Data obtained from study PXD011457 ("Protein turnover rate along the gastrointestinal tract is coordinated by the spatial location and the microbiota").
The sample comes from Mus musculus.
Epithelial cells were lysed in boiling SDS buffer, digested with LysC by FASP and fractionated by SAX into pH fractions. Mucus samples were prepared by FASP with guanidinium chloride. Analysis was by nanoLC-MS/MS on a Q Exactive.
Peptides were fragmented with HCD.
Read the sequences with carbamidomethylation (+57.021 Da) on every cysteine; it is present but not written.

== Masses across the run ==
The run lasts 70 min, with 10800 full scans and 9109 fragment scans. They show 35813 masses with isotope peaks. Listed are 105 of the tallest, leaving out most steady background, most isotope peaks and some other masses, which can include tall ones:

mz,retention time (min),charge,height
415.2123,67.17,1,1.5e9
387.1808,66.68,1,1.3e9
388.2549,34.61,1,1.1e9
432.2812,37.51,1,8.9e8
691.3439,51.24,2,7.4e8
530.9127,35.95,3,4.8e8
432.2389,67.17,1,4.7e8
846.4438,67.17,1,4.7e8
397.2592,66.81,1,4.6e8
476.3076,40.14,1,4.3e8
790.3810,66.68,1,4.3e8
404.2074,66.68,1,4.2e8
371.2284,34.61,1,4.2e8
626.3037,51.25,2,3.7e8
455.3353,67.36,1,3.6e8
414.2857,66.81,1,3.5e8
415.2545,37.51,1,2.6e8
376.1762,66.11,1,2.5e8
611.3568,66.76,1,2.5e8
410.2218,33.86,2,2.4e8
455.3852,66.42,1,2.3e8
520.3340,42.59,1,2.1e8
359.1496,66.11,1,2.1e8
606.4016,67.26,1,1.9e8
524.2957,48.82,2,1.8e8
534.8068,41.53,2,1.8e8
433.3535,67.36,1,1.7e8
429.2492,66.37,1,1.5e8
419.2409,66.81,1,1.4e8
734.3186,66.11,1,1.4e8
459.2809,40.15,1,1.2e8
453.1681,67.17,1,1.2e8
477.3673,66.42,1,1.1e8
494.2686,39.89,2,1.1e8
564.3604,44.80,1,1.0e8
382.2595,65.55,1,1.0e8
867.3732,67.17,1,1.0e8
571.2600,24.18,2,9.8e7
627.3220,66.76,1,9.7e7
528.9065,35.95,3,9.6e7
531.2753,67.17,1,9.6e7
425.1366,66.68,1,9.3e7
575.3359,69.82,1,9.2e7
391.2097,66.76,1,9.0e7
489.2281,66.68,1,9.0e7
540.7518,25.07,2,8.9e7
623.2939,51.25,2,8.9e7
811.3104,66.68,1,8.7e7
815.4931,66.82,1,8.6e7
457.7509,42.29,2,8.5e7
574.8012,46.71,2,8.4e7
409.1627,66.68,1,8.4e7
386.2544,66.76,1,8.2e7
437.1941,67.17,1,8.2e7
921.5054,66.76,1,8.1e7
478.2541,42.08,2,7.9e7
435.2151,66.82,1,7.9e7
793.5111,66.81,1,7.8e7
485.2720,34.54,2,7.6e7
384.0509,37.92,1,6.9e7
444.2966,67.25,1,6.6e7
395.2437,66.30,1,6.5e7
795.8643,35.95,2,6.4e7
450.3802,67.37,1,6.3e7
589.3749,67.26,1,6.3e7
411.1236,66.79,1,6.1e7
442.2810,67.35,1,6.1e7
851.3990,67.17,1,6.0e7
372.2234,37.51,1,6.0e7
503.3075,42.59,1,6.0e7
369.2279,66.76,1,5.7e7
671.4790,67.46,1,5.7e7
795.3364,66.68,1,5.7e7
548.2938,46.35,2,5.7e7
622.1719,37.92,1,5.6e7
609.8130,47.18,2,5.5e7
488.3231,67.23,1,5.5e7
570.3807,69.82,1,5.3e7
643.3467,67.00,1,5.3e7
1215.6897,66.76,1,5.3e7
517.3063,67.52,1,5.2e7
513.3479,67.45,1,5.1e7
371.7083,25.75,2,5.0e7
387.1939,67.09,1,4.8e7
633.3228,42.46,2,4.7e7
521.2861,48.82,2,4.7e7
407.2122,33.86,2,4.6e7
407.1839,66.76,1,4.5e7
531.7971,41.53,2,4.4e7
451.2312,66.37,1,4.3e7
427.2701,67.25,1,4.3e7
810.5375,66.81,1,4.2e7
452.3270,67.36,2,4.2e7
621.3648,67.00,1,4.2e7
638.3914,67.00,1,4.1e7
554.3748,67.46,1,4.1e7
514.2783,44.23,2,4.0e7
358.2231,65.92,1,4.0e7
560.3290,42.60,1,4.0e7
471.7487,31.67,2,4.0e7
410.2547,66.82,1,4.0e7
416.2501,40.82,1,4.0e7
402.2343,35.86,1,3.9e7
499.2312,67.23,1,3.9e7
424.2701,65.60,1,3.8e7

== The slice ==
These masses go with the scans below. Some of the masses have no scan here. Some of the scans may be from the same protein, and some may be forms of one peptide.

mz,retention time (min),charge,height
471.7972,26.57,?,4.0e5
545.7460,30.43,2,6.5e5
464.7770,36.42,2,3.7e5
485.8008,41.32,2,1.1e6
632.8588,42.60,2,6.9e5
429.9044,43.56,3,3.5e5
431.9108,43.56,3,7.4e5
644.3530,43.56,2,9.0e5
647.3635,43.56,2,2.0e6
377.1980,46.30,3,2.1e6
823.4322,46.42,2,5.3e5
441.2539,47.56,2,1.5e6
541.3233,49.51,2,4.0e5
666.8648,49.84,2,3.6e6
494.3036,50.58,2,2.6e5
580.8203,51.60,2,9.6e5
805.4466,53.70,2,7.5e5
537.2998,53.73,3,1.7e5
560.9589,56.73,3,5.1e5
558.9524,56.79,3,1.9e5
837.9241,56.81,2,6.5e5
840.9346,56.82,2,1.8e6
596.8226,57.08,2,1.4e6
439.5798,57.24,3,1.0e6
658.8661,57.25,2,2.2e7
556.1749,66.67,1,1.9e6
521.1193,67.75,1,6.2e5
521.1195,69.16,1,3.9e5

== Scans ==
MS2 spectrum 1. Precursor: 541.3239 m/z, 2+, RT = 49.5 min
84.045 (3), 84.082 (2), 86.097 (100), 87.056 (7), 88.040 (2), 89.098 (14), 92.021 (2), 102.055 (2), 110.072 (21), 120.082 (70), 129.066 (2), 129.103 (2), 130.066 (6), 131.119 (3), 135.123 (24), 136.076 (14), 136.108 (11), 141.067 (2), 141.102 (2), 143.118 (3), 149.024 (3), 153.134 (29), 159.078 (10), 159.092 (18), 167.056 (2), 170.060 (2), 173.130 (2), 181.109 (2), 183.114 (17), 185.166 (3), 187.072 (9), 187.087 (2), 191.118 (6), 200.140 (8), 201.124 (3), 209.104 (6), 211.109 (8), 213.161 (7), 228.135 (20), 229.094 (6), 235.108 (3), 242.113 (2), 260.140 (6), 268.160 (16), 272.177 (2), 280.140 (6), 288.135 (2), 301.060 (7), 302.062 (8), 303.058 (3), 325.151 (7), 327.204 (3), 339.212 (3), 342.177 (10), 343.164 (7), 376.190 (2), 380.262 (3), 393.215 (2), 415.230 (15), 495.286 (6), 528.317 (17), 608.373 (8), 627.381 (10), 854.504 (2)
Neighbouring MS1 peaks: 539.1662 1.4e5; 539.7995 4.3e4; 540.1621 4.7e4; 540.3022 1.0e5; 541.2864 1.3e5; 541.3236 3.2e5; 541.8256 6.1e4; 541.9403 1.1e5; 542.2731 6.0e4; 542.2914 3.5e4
Fragment matches:
y1	153.13
y2	268.16
y3	415.23
y4	528.32
y5	627.38
y7	854.50
b2	228.14
b3	342.18
y1-H2O	135.12
y1-NH3	136.11
b2-NH3	211.11
b3-NH3	325.15
a2	200.14
int(LV-CO)	185.17
int(LV)	213.16
int(NN)	229.09
int(NLV)	327.20
int(LFD)	376.19
immonium L/I	86.10
immonium N	87.06
immonium D	88.04
immonium F	120.08
What it could be:
- LNNLVLFDK(+6.02) (prob. 0.99)

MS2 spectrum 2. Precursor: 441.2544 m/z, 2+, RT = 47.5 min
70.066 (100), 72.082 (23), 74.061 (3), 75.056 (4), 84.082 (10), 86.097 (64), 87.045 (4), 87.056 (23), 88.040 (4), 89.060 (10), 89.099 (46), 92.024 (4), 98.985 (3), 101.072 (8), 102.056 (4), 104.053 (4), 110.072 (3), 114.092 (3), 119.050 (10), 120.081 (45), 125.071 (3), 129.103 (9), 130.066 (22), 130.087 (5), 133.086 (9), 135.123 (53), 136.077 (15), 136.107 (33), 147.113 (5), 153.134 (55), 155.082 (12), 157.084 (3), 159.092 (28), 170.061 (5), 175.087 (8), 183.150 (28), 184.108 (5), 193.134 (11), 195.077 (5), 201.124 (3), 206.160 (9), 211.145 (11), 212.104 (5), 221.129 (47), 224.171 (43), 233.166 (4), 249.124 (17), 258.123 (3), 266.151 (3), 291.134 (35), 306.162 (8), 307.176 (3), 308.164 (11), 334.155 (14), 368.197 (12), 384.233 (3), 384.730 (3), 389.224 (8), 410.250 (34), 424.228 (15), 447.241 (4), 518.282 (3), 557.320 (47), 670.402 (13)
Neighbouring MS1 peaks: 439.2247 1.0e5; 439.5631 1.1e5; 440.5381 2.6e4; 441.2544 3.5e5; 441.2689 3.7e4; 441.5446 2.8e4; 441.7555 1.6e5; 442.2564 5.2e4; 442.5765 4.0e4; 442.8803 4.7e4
Fragment matches:
y1	153.13
y2	224.17
y3	410.25
y4	557.32
y5	670.40
y6^2	384.23
b2	212.10
y1-H2O	135.12
y1-NH3	136.11
y2-H2O	206.16
b2-NH3	195.08
b3-H2O	307.18
b3-NH3	308.16
a1	87.06
a2	184.11
int(PL-CO)	183.15
int(PL)	211.15
int(WA)	258.12
int(FW-CO)	306.16
int(FW)	334.16
int(LFW)	447.24
int(LFWA)	518.28
immonium P	70.07
immonium L/I	86.10
immonium F	120.08
immonium W	159.09
What it could be:
- NPLFWAK(+6.02) (prob. 0.99)

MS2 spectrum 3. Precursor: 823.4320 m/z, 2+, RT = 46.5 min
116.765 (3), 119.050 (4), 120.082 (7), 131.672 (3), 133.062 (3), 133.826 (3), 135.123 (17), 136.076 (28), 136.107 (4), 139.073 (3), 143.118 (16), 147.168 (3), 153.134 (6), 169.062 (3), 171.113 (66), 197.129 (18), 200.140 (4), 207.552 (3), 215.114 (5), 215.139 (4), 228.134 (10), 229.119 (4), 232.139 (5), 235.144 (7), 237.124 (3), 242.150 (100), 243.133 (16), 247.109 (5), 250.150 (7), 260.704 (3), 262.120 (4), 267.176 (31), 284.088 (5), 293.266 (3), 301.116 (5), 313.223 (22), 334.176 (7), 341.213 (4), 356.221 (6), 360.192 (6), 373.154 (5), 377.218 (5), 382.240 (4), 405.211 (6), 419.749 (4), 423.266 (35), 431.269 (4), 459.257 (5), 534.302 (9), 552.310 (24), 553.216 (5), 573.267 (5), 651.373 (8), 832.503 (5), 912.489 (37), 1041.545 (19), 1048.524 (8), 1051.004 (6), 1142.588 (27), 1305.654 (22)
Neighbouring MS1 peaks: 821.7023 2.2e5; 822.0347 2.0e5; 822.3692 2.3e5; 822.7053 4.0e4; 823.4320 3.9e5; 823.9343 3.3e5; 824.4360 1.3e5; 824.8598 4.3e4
Fragment matches:
y1	153.13
y2	267.18
y4	423.27
y5	552.31
y6	651.37
y9	912.49
y10	1041.55
y11	1142.59
y12	1305.65
b2	171.11
b3	242.15
y1-H2O	135.12
y1-NH3	136.11
y2-NH3	250.15
y5-H2O	534.30
a2	143.12
int(GAV)	228.13
int(VE)	229.12
int(GGF)	262.12
int(AVY)	334.18
immonium F	120.08
immonium Y	136.08
What it could be:
- LGAVYTEGGFVEGVNK(+6.02) (prob. 0.99)

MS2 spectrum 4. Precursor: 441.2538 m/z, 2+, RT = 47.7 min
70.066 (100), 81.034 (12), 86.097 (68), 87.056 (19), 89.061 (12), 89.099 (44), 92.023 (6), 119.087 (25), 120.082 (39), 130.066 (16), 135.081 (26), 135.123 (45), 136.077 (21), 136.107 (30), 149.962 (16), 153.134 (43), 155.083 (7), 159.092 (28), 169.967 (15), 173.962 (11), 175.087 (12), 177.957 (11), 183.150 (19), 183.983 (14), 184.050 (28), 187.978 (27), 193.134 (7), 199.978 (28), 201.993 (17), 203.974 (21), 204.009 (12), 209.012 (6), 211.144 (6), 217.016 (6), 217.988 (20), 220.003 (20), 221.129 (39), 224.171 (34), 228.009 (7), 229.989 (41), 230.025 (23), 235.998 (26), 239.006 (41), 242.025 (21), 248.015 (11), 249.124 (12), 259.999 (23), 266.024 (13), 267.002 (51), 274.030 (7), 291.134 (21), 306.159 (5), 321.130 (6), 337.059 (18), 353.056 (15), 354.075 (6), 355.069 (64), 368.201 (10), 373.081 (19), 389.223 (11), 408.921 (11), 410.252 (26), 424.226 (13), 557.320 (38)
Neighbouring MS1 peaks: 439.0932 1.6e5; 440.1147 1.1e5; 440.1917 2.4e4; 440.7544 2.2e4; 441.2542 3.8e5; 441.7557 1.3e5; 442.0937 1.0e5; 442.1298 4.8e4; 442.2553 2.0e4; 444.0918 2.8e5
The same precursor as scan 2 and at about the same time. Shared peaks include scan 2's y1, y2, y3 and y4.
Fragment matches:
y1	153.13
y2	224.17
y3	410.25
y4	557.32
y1-H2O	135.12
y1-NH3	136.11
a1	87.06
immonium P	70.07
immonium L/I	86.10
immonium F	120.08
immonium W	159.09
What it could be:
- NPLFWAK(+6.02) (prob. 0.60)

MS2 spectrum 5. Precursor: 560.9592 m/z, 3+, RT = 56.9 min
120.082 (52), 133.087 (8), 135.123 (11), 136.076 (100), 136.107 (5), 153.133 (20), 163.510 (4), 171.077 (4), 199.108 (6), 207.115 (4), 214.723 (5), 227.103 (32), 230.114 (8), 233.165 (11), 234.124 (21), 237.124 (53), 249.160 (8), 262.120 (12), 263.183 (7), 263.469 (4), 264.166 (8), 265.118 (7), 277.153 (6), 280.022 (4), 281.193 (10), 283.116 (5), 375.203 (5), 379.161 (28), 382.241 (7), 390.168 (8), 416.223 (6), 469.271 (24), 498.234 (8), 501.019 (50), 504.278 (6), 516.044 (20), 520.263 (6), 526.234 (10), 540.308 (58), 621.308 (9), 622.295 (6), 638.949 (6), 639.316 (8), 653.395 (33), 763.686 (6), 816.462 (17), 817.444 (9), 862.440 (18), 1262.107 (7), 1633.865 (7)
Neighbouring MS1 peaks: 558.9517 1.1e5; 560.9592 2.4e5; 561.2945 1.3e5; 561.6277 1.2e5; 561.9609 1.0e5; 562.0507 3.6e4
Fragment matches:
y1	153.13
y2	281.19
y3	382.24
y4	469.27
y5	540.31
y6	653.40
y7	816.46
b2	265.12
b3	379.16
b4	526.23
b5	639.32
y1-H2O	135.12
y1-NH3	136.11
y2-H2O	263.18
y2-NH3	264.17
b5-H2O	621.31
b5-NH3	622.30
a2	237.12
a4	498.23
int(PE-CO)	199.11
int(PE)	227.10
int(TQ)	230.11
int(NF-CO)	234.12
int(NF)	262.12
int(NFL)	375.20
int(PEY)	390.17
immonium F	120.08
immonium Y	136.08
What it could be:
- TYNFLPEYLASTQK(+6.02) (prob. 0.99)

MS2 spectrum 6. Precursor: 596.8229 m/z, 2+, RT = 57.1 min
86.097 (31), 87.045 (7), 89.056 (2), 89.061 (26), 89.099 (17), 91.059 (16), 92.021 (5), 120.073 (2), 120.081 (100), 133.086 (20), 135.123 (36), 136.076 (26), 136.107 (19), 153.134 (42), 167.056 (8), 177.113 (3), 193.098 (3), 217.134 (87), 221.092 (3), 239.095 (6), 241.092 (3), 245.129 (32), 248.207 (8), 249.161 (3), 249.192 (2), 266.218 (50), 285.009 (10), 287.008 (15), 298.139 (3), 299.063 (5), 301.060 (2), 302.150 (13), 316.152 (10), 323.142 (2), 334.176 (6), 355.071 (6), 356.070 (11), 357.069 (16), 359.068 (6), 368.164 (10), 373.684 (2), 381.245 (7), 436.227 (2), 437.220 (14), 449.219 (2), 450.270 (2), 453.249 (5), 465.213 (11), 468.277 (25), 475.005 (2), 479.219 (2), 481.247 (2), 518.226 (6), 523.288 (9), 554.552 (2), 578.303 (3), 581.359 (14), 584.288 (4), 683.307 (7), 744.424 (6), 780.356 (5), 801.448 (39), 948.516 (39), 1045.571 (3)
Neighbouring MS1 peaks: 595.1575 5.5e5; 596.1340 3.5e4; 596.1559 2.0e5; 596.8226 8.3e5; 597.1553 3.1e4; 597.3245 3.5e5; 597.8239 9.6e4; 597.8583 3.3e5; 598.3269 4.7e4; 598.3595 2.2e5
Fragment matches:
y1	153.13
y2	266.22
y3	381.25
y4	468.28
y5	581.36
y6	744.42
y7	801.45
y8	948.52
y9	1045.57
y9^2	523.29
b2	245.13
b4	449.22
y1-H2O	135.12
y1-NH3	136.11
y2-H2O	248.21
y2-NH3	249.19
y4-H2O	450.27
a2	217.13
int(GY-CO)	193.10
int(GY)	221.09
int(ISD-H2O)	298.14
int(PFG)	302.15
int(ISD)	316.15
int(GYI)	334.18
int(FGY)	368.16
int(PFGY)	465.21
int(YISD)	479.22
int(FGYI)	481.25
int(PFGYI)	578.30
immonium L/I	86.10
immonium F	120.08
immonium Y	136.08
What it could be:
- FPFGYISDLK(+6.02) (prob. 0.99)

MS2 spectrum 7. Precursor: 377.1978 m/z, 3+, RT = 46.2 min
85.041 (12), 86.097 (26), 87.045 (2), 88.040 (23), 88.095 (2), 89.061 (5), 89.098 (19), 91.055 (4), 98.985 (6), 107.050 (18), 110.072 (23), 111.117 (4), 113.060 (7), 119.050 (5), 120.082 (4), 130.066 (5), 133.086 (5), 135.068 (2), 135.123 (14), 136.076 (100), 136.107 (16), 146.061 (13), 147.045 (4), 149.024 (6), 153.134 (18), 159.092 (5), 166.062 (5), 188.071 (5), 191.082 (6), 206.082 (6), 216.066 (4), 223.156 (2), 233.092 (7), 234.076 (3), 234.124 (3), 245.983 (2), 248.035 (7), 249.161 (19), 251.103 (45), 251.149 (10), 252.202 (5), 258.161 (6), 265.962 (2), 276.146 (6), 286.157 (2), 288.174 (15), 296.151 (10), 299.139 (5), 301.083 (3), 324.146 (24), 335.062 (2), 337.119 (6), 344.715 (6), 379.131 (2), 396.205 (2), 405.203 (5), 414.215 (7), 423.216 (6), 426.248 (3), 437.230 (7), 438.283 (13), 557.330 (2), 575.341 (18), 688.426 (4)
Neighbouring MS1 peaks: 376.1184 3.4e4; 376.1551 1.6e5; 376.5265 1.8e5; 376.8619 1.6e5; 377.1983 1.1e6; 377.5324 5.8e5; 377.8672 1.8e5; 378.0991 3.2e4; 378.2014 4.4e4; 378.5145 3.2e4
Fragment matches:
y1	153.13
y2	252.20
y3	438.28
y4	575.34
y4^2	288.17
y5	688.43
y5^2	344.72
y6^2	426.25
y1-H2O	135.12
y1-NH3	136.11
y4-H2O	557.33
a1	88.04
a2	251.10
int(IH-CO)	223.16
int(IH)	251.15
int(WV-CO)	258.16
int(WV)	286.16
int(HW-CO)	296.15
int(HW)	324.15
int(YIH)	414.22
int(HWV)	423.22
int(IHW)	437.23
immonium L/I	86.10
immonium H	110.07
immonium Y	136.08
immonium W	159.09
What it could be:
- DYYIHWVK(+6.02) (prob. 0.50)
- DYYLHWVK(+6.02) (prob. 0.50)
The sequence fits with Ile and with Leu.

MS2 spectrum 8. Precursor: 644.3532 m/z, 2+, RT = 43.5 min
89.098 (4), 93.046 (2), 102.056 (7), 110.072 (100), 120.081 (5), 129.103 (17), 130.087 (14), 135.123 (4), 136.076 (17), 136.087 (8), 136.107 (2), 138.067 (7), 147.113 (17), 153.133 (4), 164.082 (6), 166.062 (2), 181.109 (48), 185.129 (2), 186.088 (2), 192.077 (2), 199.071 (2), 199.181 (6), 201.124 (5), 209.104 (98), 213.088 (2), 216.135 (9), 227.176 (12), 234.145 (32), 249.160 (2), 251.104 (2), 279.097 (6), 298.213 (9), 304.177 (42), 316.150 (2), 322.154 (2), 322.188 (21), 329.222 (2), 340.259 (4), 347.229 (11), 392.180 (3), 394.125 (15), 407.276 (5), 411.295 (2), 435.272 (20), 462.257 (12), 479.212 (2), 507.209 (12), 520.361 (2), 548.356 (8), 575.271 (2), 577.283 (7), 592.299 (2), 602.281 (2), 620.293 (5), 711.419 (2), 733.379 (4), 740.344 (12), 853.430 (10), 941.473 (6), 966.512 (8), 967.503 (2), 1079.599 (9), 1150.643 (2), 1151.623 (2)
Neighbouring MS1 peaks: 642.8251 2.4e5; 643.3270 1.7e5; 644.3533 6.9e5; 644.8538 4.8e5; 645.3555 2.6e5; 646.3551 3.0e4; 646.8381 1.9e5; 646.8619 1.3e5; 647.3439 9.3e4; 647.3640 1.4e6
Fragment matches:
y1	147.11
y2	234.15
y3	347.23
y4	462.26
y5	577.28
y6	740.34
y7	853.43
y8	966.51
y9	1079.60
y10	1150.64
b2	209.10
b3	322.19
b4	435.27
b5	548.36
b6	711.42
b8	941.47
y1-H2O	129.10
y1-NH3	130.09
y2-H2O	216.14
y3-H2O	329.22
b3-H2O	304.18
a2	181.11
a4	407.28
a5	520.36
int(AL)	185.13
int(LI-CO)	199.18
int(LS)	201.12
int(LI)	227.18
int(YD-CO)	251.10
int(YD)	279.10
int(ALI)	298.21
int(DLS)	316.15
int(LII)	340.26
int(IYD)	392.18
int(YDD)	394.13
int(ALII)	411.30
int(IYDD)	507.21
immonium H	110.07
immonium Y	136.08
What it could be:
- HALIIYDDLSK (prob. 0.99)

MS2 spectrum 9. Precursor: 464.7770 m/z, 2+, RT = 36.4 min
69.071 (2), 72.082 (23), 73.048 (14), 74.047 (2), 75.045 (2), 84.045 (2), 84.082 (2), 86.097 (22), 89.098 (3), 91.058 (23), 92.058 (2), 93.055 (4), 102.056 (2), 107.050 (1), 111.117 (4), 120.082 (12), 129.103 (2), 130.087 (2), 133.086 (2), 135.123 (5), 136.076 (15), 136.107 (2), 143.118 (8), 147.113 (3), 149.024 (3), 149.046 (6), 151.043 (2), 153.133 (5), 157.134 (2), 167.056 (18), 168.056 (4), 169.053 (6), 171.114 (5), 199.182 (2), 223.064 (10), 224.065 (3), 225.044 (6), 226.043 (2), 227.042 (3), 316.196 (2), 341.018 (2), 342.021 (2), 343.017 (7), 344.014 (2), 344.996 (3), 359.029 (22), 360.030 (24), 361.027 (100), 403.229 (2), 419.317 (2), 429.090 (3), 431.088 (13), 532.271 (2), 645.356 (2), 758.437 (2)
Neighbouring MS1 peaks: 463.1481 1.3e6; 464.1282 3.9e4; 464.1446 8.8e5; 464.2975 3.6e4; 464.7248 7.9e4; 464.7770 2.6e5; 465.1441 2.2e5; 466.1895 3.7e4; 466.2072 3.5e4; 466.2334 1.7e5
Fragment matches:
y1	153.13
y2	316.20
y3	403.23
y4	532.27
y5	645.36
y6	758.44
b2	171.11
y1-H2O	135.12
y1-NH3	136.11
a2	143.12
immonium V	72.08
immonium E-H2O	84.05
immonium L/I	86.10
immonium E	102.06
immonium Y	136.08
What it could be:
- VAIIESYK(+6.02) (prob. 0.95)

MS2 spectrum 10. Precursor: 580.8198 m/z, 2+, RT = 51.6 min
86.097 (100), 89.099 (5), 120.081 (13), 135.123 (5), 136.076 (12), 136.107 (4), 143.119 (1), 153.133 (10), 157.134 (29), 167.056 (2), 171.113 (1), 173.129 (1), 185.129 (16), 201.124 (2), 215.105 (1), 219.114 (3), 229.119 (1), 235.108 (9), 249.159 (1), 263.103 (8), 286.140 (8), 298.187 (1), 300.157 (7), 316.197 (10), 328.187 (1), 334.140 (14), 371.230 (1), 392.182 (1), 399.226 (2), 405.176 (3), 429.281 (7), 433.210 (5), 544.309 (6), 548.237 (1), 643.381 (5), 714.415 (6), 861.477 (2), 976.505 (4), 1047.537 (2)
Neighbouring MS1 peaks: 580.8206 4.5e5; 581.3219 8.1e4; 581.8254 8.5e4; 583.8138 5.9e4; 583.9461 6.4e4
Fragment matches:
y1	153.13
y2	316.20
y3	429.28
y4	544.31
y5	643.38
y6	714.42
y7	861.48
y8	976.51
b2	185.13
b3	300.16
y1-H2O	135.12
y1-NH3	136.11
y2-H2O	298.19
a2	157.13
int(AV-CO)	143.12
int(AV)	171.11
int(DL-CO)	201.12
int(VD)	215.11
int(FA)	219.11
int(DL)	229.12
int(DF-CO)	235.11
int(DF)	263.10
int(AVD)	286.14
int(VDL)	328.19
int(ADF)	334.14
int(DLY)	392.18
int(AVDL)	399.23
int(ADFA)	405.18
int(DFAV)	433.21
immonium L/I	86.10
immonium F	120.08
immonium Y	136.08
What it could be:
- IADFAVDLYK(+6.02) (prob. 0.99)

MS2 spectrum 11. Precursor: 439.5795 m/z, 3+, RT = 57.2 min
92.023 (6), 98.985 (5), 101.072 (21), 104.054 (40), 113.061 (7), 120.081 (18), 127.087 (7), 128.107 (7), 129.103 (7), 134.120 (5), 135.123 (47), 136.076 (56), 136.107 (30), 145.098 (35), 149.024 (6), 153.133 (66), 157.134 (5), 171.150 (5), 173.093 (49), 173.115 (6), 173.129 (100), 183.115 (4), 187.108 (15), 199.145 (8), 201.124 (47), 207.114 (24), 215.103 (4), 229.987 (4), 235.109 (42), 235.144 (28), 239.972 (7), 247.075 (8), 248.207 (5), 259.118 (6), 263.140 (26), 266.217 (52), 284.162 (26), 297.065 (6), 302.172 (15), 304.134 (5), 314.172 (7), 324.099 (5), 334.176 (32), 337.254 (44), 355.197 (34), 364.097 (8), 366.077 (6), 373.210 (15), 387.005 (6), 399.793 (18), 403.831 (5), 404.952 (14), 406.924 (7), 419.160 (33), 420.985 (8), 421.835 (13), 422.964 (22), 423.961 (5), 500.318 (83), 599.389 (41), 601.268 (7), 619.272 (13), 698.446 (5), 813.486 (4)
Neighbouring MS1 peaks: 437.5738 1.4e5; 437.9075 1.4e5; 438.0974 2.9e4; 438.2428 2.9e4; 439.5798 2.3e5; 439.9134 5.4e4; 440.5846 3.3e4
Fragment matches:
y1	153.13
y2	266.22
y3	337.25
y4	500.32
y5	599.39
y6	698.45
y7	813.49
b2	201.12
b3	302.17
b4	373.21
b6	619.27
y1-H2O	135.12
y1-NH3	136.11
y2-H2O	248.21
b2-H2O	183.12
b3-H2O	284.16
b4-H2O	355.20
b6-H2O	601.27
a2	173.13
int(TA-CO)	145.10
int(VV-CO)	171.15
int(TA)	173.09
int(DV-CO)	187.11
int(VV)	199.15
int(YA-CO)	207.11
int(DV)	215.10
int(YA)	235.11
int(VY-CO)	235.14
int(MD)	247.08
int(VY)	263.14
int(TAM)	304.13
int(DVV)	314.17
int(VYA)	334.18
int(TAMD)	419.16
immonium M	104.05
immonium Y	136.08
What it could be:
- TVTAMDVVYALK(+6.02) (prob. 0.99)

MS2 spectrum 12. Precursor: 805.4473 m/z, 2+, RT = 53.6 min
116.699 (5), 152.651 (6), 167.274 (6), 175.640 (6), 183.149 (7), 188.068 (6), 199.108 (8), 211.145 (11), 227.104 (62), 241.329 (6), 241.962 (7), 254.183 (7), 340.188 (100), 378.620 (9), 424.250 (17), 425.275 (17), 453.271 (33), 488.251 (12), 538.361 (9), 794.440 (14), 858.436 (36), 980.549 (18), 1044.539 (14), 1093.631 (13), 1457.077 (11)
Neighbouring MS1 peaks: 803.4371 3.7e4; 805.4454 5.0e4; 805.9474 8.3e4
Fragment matches:
y2	254.18
y4	488.25
y8	858.44
y10	1044.54
b2	211.15
b3	340.19
b4	453.27
y4-CH4SO	424.25
y8-CH4SO	794.44
y11-CH4SO	1093.63
a2	183.15
a4	425.28
int(PE-CO)	199.11
int(PE)	227.10
What it could be:
- IPELLSVGVVDSM(+15.99)TK(+6.02) (prob. 0.99)

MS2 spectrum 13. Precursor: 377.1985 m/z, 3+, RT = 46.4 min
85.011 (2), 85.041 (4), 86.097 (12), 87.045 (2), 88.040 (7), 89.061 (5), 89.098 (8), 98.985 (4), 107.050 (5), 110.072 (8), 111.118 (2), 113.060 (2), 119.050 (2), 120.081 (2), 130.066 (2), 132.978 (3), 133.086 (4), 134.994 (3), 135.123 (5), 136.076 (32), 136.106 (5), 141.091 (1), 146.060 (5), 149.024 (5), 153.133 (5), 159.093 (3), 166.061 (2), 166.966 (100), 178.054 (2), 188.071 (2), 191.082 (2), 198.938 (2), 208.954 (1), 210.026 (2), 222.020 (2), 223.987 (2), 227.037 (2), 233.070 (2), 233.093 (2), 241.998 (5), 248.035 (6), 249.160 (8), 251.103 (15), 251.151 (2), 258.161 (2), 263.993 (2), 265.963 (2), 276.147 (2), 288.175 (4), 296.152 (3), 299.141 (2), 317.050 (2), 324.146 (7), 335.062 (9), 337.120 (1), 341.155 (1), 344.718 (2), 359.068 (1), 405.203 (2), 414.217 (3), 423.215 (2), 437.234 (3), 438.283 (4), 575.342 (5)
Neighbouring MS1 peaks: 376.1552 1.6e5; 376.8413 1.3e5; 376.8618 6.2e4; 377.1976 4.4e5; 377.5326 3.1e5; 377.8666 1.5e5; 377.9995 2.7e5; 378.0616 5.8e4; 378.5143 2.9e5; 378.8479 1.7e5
Fragment matches:
y1	153.13
y3	438.28
y4	575.34
y4^2	288.18
y5^2	344.72
y1-H2O	135.12
y1-NH3	136.11
a1	88.04
a2	251.10
int(YIH)	414.22
int(HWV)	423.22
int(IHW)	437.23
immonium L/I	86.10
immonium H	110.07
immonium Y	136.08
immonium W	159.09
What it could be:
- DYYIHWVK(+6.02) (prob. 0.25)
- DYYLHWVK(+6.02) (prob. 0.25)
The sequence fits with Ile and with Leu.

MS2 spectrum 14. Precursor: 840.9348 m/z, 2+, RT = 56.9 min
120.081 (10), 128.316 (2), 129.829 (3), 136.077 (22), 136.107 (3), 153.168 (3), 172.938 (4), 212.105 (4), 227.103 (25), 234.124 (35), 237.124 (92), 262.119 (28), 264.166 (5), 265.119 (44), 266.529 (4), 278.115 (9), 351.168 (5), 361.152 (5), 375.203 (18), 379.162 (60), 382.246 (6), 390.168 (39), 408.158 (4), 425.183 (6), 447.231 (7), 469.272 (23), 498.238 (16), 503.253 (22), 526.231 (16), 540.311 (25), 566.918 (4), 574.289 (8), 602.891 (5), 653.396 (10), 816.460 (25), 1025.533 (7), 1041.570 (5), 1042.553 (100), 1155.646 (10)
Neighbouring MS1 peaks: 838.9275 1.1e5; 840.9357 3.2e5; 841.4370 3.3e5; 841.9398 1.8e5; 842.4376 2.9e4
Same neutral mass as scan 5, at another charge and at about the same time. Shared peaks include scan 5's b2, b3, b4, y4, y5, y6 and y7.
Fragment matches:
y4	469.27
y5	540.31
y6	653.40
y7	816.46
y9	1042.55
y10	1155.65
b2	265.12
b3	379.16
b4	526.23
y1-NH3	136.11
y2-NH3	264.17
y9-NH3	1025.53
b3-H2O	361.15
a2	237.12
a3	351.17
a4	498.24
int(PE)	227.10
int(NF-CO)	234.12
int(NF)	262.12
int(YN)	278.12
int(NFL)	375.20
int(PEY)	390.17
int(YNF)	425.18
int(LPEY)	503.25
int(PEYLA)	574.29
immonium F	120.08
immonium Y	136.08
What it could be:
- TYNFLPEYLASTQK(+6.02) (prob. 0.99)

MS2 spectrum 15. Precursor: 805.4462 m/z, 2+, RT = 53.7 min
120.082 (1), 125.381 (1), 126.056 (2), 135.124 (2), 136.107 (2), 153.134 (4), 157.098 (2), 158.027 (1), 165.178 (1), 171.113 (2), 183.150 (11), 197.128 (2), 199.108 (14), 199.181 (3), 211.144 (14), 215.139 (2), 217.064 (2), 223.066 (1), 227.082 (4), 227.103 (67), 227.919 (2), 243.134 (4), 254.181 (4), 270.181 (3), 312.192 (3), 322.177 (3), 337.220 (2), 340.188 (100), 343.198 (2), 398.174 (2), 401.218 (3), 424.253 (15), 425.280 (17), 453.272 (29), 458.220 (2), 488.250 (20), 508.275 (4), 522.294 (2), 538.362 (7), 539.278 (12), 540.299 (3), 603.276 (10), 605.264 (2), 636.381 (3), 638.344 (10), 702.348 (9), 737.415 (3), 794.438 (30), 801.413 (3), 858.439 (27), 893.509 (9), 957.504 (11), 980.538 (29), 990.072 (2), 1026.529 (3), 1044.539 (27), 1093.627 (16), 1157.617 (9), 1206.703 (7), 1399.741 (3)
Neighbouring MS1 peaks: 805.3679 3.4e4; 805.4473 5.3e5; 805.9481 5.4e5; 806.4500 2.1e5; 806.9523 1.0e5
The same precursor as scan 12 and at about the same time. Shared peaks include scan 12's b2, b3, b4, y2, y4, y8 and y10.
Fragment matches:
y1	153.13
y2	254.18
y3	401.22
y4	488.25
y5	603.28
y6	702.35
y7	801.41
y8	858.44
y9	957.50
y10	1044.54
y11	1157.62
y13	1399.74
b2	211.14
b3	340.19
b4	453.27
y1-H2O	135.12
y1-NH3	136.11
y3-CH4SO	337.22
y4-CH4SO	424.25
y5-CH4SO	539.28
y6-CH4SO	638.34
y7-CH4SO	737.42
y8-CH4SO	794.44
y9-CH4SO	893.51
y10-CH4SO	980.54
y10-H2O	1026.53
y11-CH4SO	1093.63
y12-CH4SO	1206.70
b3-H2O	322.18
a2	183.15
a3	312.19
a4	425.28
int(VG)	157.10
int(PE-CO)	199.11
int(EL-CO)	215.14
int(PE)	227.10
int(EL)	243.13
int(SVGV)	343.20
What it could be:
- IPELLSVGVVDSM(+15.99)TK(+6.02) (prob. 0.99)

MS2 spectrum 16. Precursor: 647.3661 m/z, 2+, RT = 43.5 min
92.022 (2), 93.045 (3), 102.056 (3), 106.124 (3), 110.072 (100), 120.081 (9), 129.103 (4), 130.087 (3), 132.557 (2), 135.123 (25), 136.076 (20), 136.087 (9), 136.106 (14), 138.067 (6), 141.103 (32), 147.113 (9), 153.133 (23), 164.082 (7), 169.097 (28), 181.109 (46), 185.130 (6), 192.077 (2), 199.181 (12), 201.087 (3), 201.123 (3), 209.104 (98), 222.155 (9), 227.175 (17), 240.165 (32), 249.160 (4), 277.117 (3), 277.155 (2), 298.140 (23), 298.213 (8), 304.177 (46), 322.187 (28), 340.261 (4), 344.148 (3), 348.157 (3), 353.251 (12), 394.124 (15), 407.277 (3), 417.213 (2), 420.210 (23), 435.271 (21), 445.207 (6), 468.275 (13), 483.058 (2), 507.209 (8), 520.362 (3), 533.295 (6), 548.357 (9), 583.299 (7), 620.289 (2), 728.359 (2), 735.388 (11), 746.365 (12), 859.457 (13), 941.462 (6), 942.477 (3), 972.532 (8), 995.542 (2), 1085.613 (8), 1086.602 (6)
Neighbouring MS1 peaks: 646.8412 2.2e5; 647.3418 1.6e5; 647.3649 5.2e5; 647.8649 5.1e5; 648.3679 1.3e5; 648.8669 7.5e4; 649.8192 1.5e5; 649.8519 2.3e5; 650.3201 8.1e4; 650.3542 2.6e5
Compared with scan 8, this peptide measures about 6.03 Da heavier. The peaks in common include that scan's b2, b3, b4, b5 and b8. Moved by the same mass: scan 8's y1 to 153.13, y2 to 240.17, y3 to 353.25, y4 to 468.28, y5 to 583.30.
Fragment matches:
y1	153.13
y2	240.17
y3	353.25
y4	468.28
y5	583.30
y6	746.37
y7	859.46
y8	972.53
y9	1085.61
b2	209.10
b3	322.19
b4	435.27
b5	548.36
b8	941.46
y1-H2O	135.12
y1-NH3	136.11
y2-H2O	222.16
y6-H2O	728.36
b3-H2O	304.18
a2	181.11
a4	407.28
a5	520.36
int(AL)	185.13
int(LI-CO)	199.18
int(LS)	201.12
int(LI)	227.18
int(IY-CO)	249.16
int(IY)	277.16
int(ALI)	298.21
int(LII)	340.26
int(DDL)	344.15
int(YDD)	394.12
int(IYDD)	507.21
immonium H	110.07
immonium Y	136.08
What it could be:
- HALIIYDDLSK(+6.02) (prob. 0.90)

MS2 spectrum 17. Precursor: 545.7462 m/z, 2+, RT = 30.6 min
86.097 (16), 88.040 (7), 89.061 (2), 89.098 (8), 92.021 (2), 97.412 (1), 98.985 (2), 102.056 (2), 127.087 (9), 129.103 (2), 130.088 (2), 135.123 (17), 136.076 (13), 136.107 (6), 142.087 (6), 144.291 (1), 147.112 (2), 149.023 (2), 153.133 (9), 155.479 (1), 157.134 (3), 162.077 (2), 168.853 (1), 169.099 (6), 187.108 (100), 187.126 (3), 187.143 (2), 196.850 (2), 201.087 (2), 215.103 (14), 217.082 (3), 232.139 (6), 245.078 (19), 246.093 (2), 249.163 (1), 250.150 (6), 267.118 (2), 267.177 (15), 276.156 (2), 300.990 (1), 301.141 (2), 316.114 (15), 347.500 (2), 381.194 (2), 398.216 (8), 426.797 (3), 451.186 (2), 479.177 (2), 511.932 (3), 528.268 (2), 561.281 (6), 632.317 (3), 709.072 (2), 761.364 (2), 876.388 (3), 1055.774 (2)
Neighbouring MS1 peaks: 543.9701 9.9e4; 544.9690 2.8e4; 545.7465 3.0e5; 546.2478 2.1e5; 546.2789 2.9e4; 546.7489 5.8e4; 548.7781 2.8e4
Fragment matches:
y1	153.13
y2	267.18
y3	398.22
y4	561.28
y5	632.32
y6	761.36
y7	876.39
b2	215.10
y1-H2O	135.12
y1-NH3	136.11
y2-H2O	249.16
y2-NH3	250.15
y3-NH3	381.19
a1	88.04
a2	187.11
int(EA)	201.09
int(DE-CO)	217.08
int(DE)	245.08
int(MN)	246.09
int(DEA)	316.11
int(DEAY)	479.18
immonium E	102.06
immonium Y	136.08
What it could be:
- DVDEAYMNK(+6.02) (prob. 0.99)

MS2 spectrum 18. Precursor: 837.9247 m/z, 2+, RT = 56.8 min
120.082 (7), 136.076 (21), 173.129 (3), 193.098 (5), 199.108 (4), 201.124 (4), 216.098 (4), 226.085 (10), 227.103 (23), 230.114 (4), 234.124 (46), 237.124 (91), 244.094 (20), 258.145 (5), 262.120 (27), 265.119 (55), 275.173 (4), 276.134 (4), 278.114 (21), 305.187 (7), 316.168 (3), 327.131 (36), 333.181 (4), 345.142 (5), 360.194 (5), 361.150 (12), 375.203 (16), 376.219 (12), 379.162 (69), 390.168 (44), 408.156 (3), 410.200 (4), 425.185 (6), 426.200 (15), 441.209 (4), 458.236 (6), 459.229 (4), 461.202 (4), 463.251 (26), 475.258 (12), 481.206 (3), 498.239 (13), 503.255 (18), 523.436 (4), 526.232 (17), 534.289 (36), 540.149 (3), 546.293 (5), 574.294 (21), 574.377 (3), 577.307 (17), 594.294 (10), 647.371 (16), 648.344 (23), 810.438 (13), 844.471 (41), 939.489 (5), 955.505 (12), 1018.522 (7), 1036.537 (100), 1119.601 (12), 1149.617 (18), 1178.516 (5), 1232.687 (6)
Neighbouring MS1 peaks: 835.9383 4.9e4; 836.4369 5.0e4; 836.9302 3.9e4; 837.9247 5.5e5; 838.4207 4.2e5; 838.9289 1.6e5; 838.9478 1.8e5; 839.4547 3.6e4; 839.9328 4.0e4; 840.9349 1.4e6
Against scan 14, the neutral mass is about 6.02 Da lighter. The peaks in common include scan 14's b2, b3 and b4. Moved by the same mass: that scan's y4 to 463.25, y5 to 534.29, y6 to 647.37, y7 to 810.44, y9 to 1036.54.
Fragment matches:
y2	275.17
y3	376.22
y4	463.25
y5	534.29
y6	647.37
y7	810.44
y8	939.49
y9	1036.54
y10	1149.62
b2	265.12
b3	379.16
b4	526.23
y2-NH3	258.15
y9-H2O	1018.52
b3-H2O	361.15
a2	237.12
a4	498.24
int(PE-CO)	199.11
int(PE)	227.10
int(TQ)	230.11
int(NF-CO)	234.12
int(NF)	262.12
int(YN)	278.11
int(NFL)	375.20
int(PEY)	390.17
int(YNF)	425.19
immonium F	120.08
immonium Y	136.08
What it could be:
- TYNFLPEYLASTQK (prob. 0.99)

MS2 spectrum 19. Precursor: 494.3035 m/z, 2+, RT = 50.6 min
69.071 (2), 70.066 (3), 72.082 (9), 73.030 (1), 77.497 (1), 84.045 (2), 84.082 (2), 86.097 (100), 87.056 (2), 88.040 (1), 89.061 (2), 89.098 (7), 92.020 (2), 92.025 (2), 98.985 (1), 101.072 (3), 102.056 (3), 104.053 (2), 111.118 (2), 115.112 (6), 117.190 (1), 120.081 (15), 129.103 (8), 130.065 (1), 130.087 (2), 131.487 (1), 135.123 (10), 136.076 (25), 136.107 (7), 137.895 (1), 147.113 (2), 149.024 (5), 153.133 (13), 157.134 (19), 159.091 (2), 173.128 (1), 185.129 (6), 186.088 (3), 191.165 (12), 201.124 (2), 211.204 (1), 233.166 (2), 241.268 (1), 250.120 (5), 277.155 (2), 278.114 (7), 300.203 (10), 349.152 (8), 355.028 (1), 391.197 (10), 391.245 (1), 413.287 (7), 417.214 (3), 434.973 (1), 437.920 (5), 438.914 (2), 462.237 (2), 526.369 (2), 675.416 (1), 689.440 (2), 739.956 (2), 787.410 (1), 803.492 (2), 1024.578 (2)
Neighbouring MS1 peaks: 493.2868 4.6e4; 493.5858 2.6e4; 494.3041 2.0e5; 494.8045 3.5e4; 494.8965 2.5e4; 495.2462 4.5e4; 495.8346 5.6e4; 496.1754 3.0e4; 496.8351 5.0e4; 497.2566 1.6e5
Fragment matches:
y1	153.13
y3	413.29
y4	526.37
b3	349.15
b4	462.24
y1-H2O	135.12
y1-NH3	136.11
immonium L/I	86.10
immonium N	87.06
immonium F	120.08
What it could be:
- SNFIIFLK(+6.02) (prob. 0.40)

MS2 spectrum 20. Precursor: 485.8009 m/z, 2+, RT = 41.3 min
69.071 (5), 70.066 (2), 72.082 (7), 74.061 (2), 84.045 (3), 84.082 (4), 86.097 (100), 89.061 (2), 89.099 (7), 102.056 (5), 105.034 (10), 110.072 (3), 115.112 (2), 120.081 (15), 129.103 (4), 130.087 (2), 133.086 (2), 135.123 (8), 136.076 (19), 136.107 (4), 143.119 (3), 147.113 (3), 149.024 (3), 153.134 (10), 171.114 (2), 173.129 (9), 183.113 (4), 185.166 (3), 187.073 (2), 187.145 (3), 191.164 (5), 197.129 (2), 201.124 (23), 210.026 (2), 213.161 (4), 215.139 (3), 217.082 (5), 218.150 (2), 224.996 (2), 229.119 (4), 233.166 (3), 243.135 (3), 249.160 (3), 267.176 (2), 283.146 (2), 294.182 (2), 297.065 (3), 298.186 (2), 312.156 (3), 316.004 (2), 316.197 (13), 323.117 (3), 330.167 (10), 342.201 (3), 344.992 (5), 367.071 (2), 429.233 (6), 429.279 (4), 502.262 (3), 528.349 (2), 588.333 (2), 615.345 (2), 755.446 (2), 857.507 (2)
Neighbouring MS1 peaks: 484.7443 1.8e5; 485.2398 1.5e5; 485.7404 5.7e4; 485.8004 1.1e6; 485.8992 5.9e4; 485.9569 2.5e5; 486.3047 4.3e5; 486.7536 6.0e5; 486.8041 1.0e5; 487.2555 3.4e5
Fragment matches:
y1	153.13
y2	316.20
y3	429.28
y4	528.35
y7	857.51
b2	243.14
y1-H2O	135.12
y1-NH3	136.11
y2-H2O	298.19
a2	215.14
int(LS-CO)	173.13
int(LS-H2O)	183.11
int(VL-CO)	185.17
int(LS)	201.12
int(VL)	213.16
int(ELS-H2O)	312.16
int(ELS)	330.17
int(ELSV)	429.23
immonium V	72.08
immonium E-H2O	84.05
immonium L/I	86.10
immonium E	102.06
immonium Y	136.08
What it could be:
- LELSVLYK(+6.02) (prob. 0.85)

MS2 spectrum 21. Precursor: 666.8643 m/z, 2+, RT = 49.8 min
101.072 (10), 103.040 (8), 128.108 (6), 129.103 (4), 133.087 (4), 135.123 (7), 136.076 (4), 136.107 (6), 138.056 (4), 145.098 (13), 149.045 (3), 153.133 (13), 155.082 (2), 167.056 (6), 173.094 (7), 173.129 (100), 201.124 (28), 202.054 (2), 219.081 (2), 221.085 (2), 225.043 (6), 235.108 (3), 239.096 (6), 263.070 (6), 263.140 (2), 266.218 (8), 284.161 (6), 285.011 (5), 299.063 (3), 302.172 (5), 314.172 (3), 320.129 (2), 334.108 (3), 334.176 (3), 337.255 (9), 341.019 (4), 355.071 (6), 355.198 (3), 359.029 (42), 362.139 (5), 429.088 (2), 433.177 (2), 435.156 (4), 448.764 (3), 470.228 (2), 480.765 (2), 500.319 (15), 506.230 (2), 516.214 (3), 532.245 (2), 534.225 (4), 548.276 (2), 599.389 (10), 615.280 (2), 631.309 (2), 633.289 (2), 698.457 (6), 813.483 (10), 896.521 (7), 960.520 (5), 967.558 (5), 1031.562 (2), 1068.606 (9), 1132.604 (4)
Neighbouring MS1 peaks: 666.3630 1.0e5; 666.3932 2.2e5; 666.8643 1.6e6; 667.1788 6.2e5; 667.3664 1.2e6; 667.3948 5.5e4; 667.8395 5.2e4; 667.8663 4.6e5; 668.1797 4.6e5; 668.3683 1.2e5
Relative to scan 11, this peptide measures about 16.00 Da heavier. Shared peaks include scan 11's b3, y1, y2, y3, y4, y5, y6 and y7.
Fragment matches:
y1	153.13
y2	266.22
y3	337.26
y4	500.32
y5	599.39
y6	698.46
y7	813.48
y8	960.52
y8^2	480.77
y9	1031.56
y10	1132.60
b2	201.12
b3	302.17
y1-H2O	135.12
y1-NH3	136.11
y8-CH4SO	896.52
y8-CH4SO^2	448.76
y9-CH4SO	967.56
y10-CH4SO	1068.61
b3-H2O	284.16
b4-H2O	355.20
a2	173.13
int(TA-CO)	145.10
int(TA-H2O)	155.08
int(TA)	173.09
int(AM(+15.99))	219.08
int(YA)	235.11
int(M(+15.99)D)	263.07
int(VY)	263.14
int(DVV)	314.17
int(TAM(+15.99))	320.13
int(AM(+15.99)D)	334.11
int(VYA)	334.18
int(M(+15.99)DV)	362.14
int(AM(+15.99)DV)	433.18
int(TAM(+15.99)D)	435.16
immonium Y	136.08
What it could be:
- TVTAM(+15.99)DVVYALK(+6.02) (prob. 0.99)

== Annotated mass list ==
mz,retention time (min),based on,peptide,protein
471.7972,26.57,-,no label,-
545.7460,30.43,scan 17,DVDEAYMNK(+6.02),Krt8 (or a close relative)
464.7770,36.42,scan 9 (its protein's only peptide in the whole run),VAIIESYK(+6.02),Cd36 (rests on one peptide)
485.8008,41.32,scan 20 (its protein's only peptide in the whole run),LELSVLYK(+6.02),Otub1 (rests on one peptide)
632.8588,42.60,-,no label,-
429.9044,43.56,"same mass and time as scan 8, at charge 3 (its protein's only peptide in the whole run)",HALIIYDDLSK,Atp5f1a (rests on one peptide)
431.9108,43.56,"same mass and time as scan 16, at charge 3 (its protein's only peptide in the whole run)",HALIIYDDLSK(+6.02),Atp5f1a (rests on one peptide)
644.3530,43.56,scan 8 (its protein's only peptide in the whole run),HALIIYDDLSK,Atp5f1a (rests on one peptide)
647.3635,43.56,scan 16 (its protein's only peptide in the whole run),HALIIYDDLSK(+6.02),Atp5f1a (rests on one peptide)
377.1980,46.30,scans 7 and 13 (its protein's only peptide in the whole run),DYYIHWVK(+6.02) (I or L uncertain),scFv-A36 (rests on one peptide)
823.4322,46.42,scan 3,LGAVYTEGGFVEGVNK(+6.02),Cel
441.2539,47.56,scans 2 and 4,NPLFWAK(+6.02),Cel
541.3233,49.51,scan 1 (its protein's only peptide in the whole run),LNNLVLFDK(+6.02),Rps25 (rests on one peptide)
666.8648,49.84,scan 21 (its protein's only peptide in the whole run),TVTAM(+15.99)DVVYALK(+6.02),H4c1 (rests on one peptide)
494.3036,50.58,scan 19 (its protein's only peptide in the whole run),SNFIIFLK(+6.02) (only a guess),"P2ry12, if the peptide is right (rests on one peptide)"
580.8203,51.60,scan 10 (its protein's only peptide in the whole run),IADFAVDLYK(+6.02),Serpini2 (rests on one peptide)
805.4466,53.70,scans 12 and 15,IPELLSVGVVDSM(+15.99)TK(+6.02),Serpinb1a
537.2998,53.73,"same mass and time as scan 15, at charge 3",IPELLSVGVVDSM(+15.99)TK(+6.02),Serpinb1a
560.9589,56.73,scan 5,TYNFLPEYLASTQK(+6.02),Serpinb1a
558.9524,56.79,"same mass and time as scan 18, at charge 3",TYNFLPEYLASTQK,Serpinb1a
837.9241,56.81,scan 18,TYNFLPEYLASTQK,Serpinb1a
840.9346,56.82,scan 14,TYNFLPEYLASTQK(+6.02),Serpinb1a
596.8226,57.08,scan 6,FPFGYISDLK(+6.02),Serpinb1a (or a close relative)
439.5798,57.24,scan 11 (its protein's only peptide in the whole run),TVTAMDVVYALK(+6.02),H4c1 (rests on one peptide)
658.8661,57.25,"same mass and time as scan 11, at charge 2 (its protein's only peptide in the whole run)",TVTAMDVVYALK(+6.02),H4c1 (rests on one peptide)
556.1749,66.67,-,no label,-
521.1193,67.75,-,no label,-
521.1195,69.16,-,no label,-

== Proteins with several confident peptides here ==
- Scans 2 and 3: 2 peptides of Bile salt-activated lipase (Cel, Q64285). These scans cover residues 23-38 and 252-258 of its 599 residues. Scan 4 may belong here too.
- Scans 5, 6, 12, 14, 15 and 18: 3 peptides of Leukocyte elastase inhibitor A (Serpinb1a, Q9D154). These scans cover residues 97-110, 144-158 and 204-213 of its 379 residues. 1 of the peptides could also come from a close relative.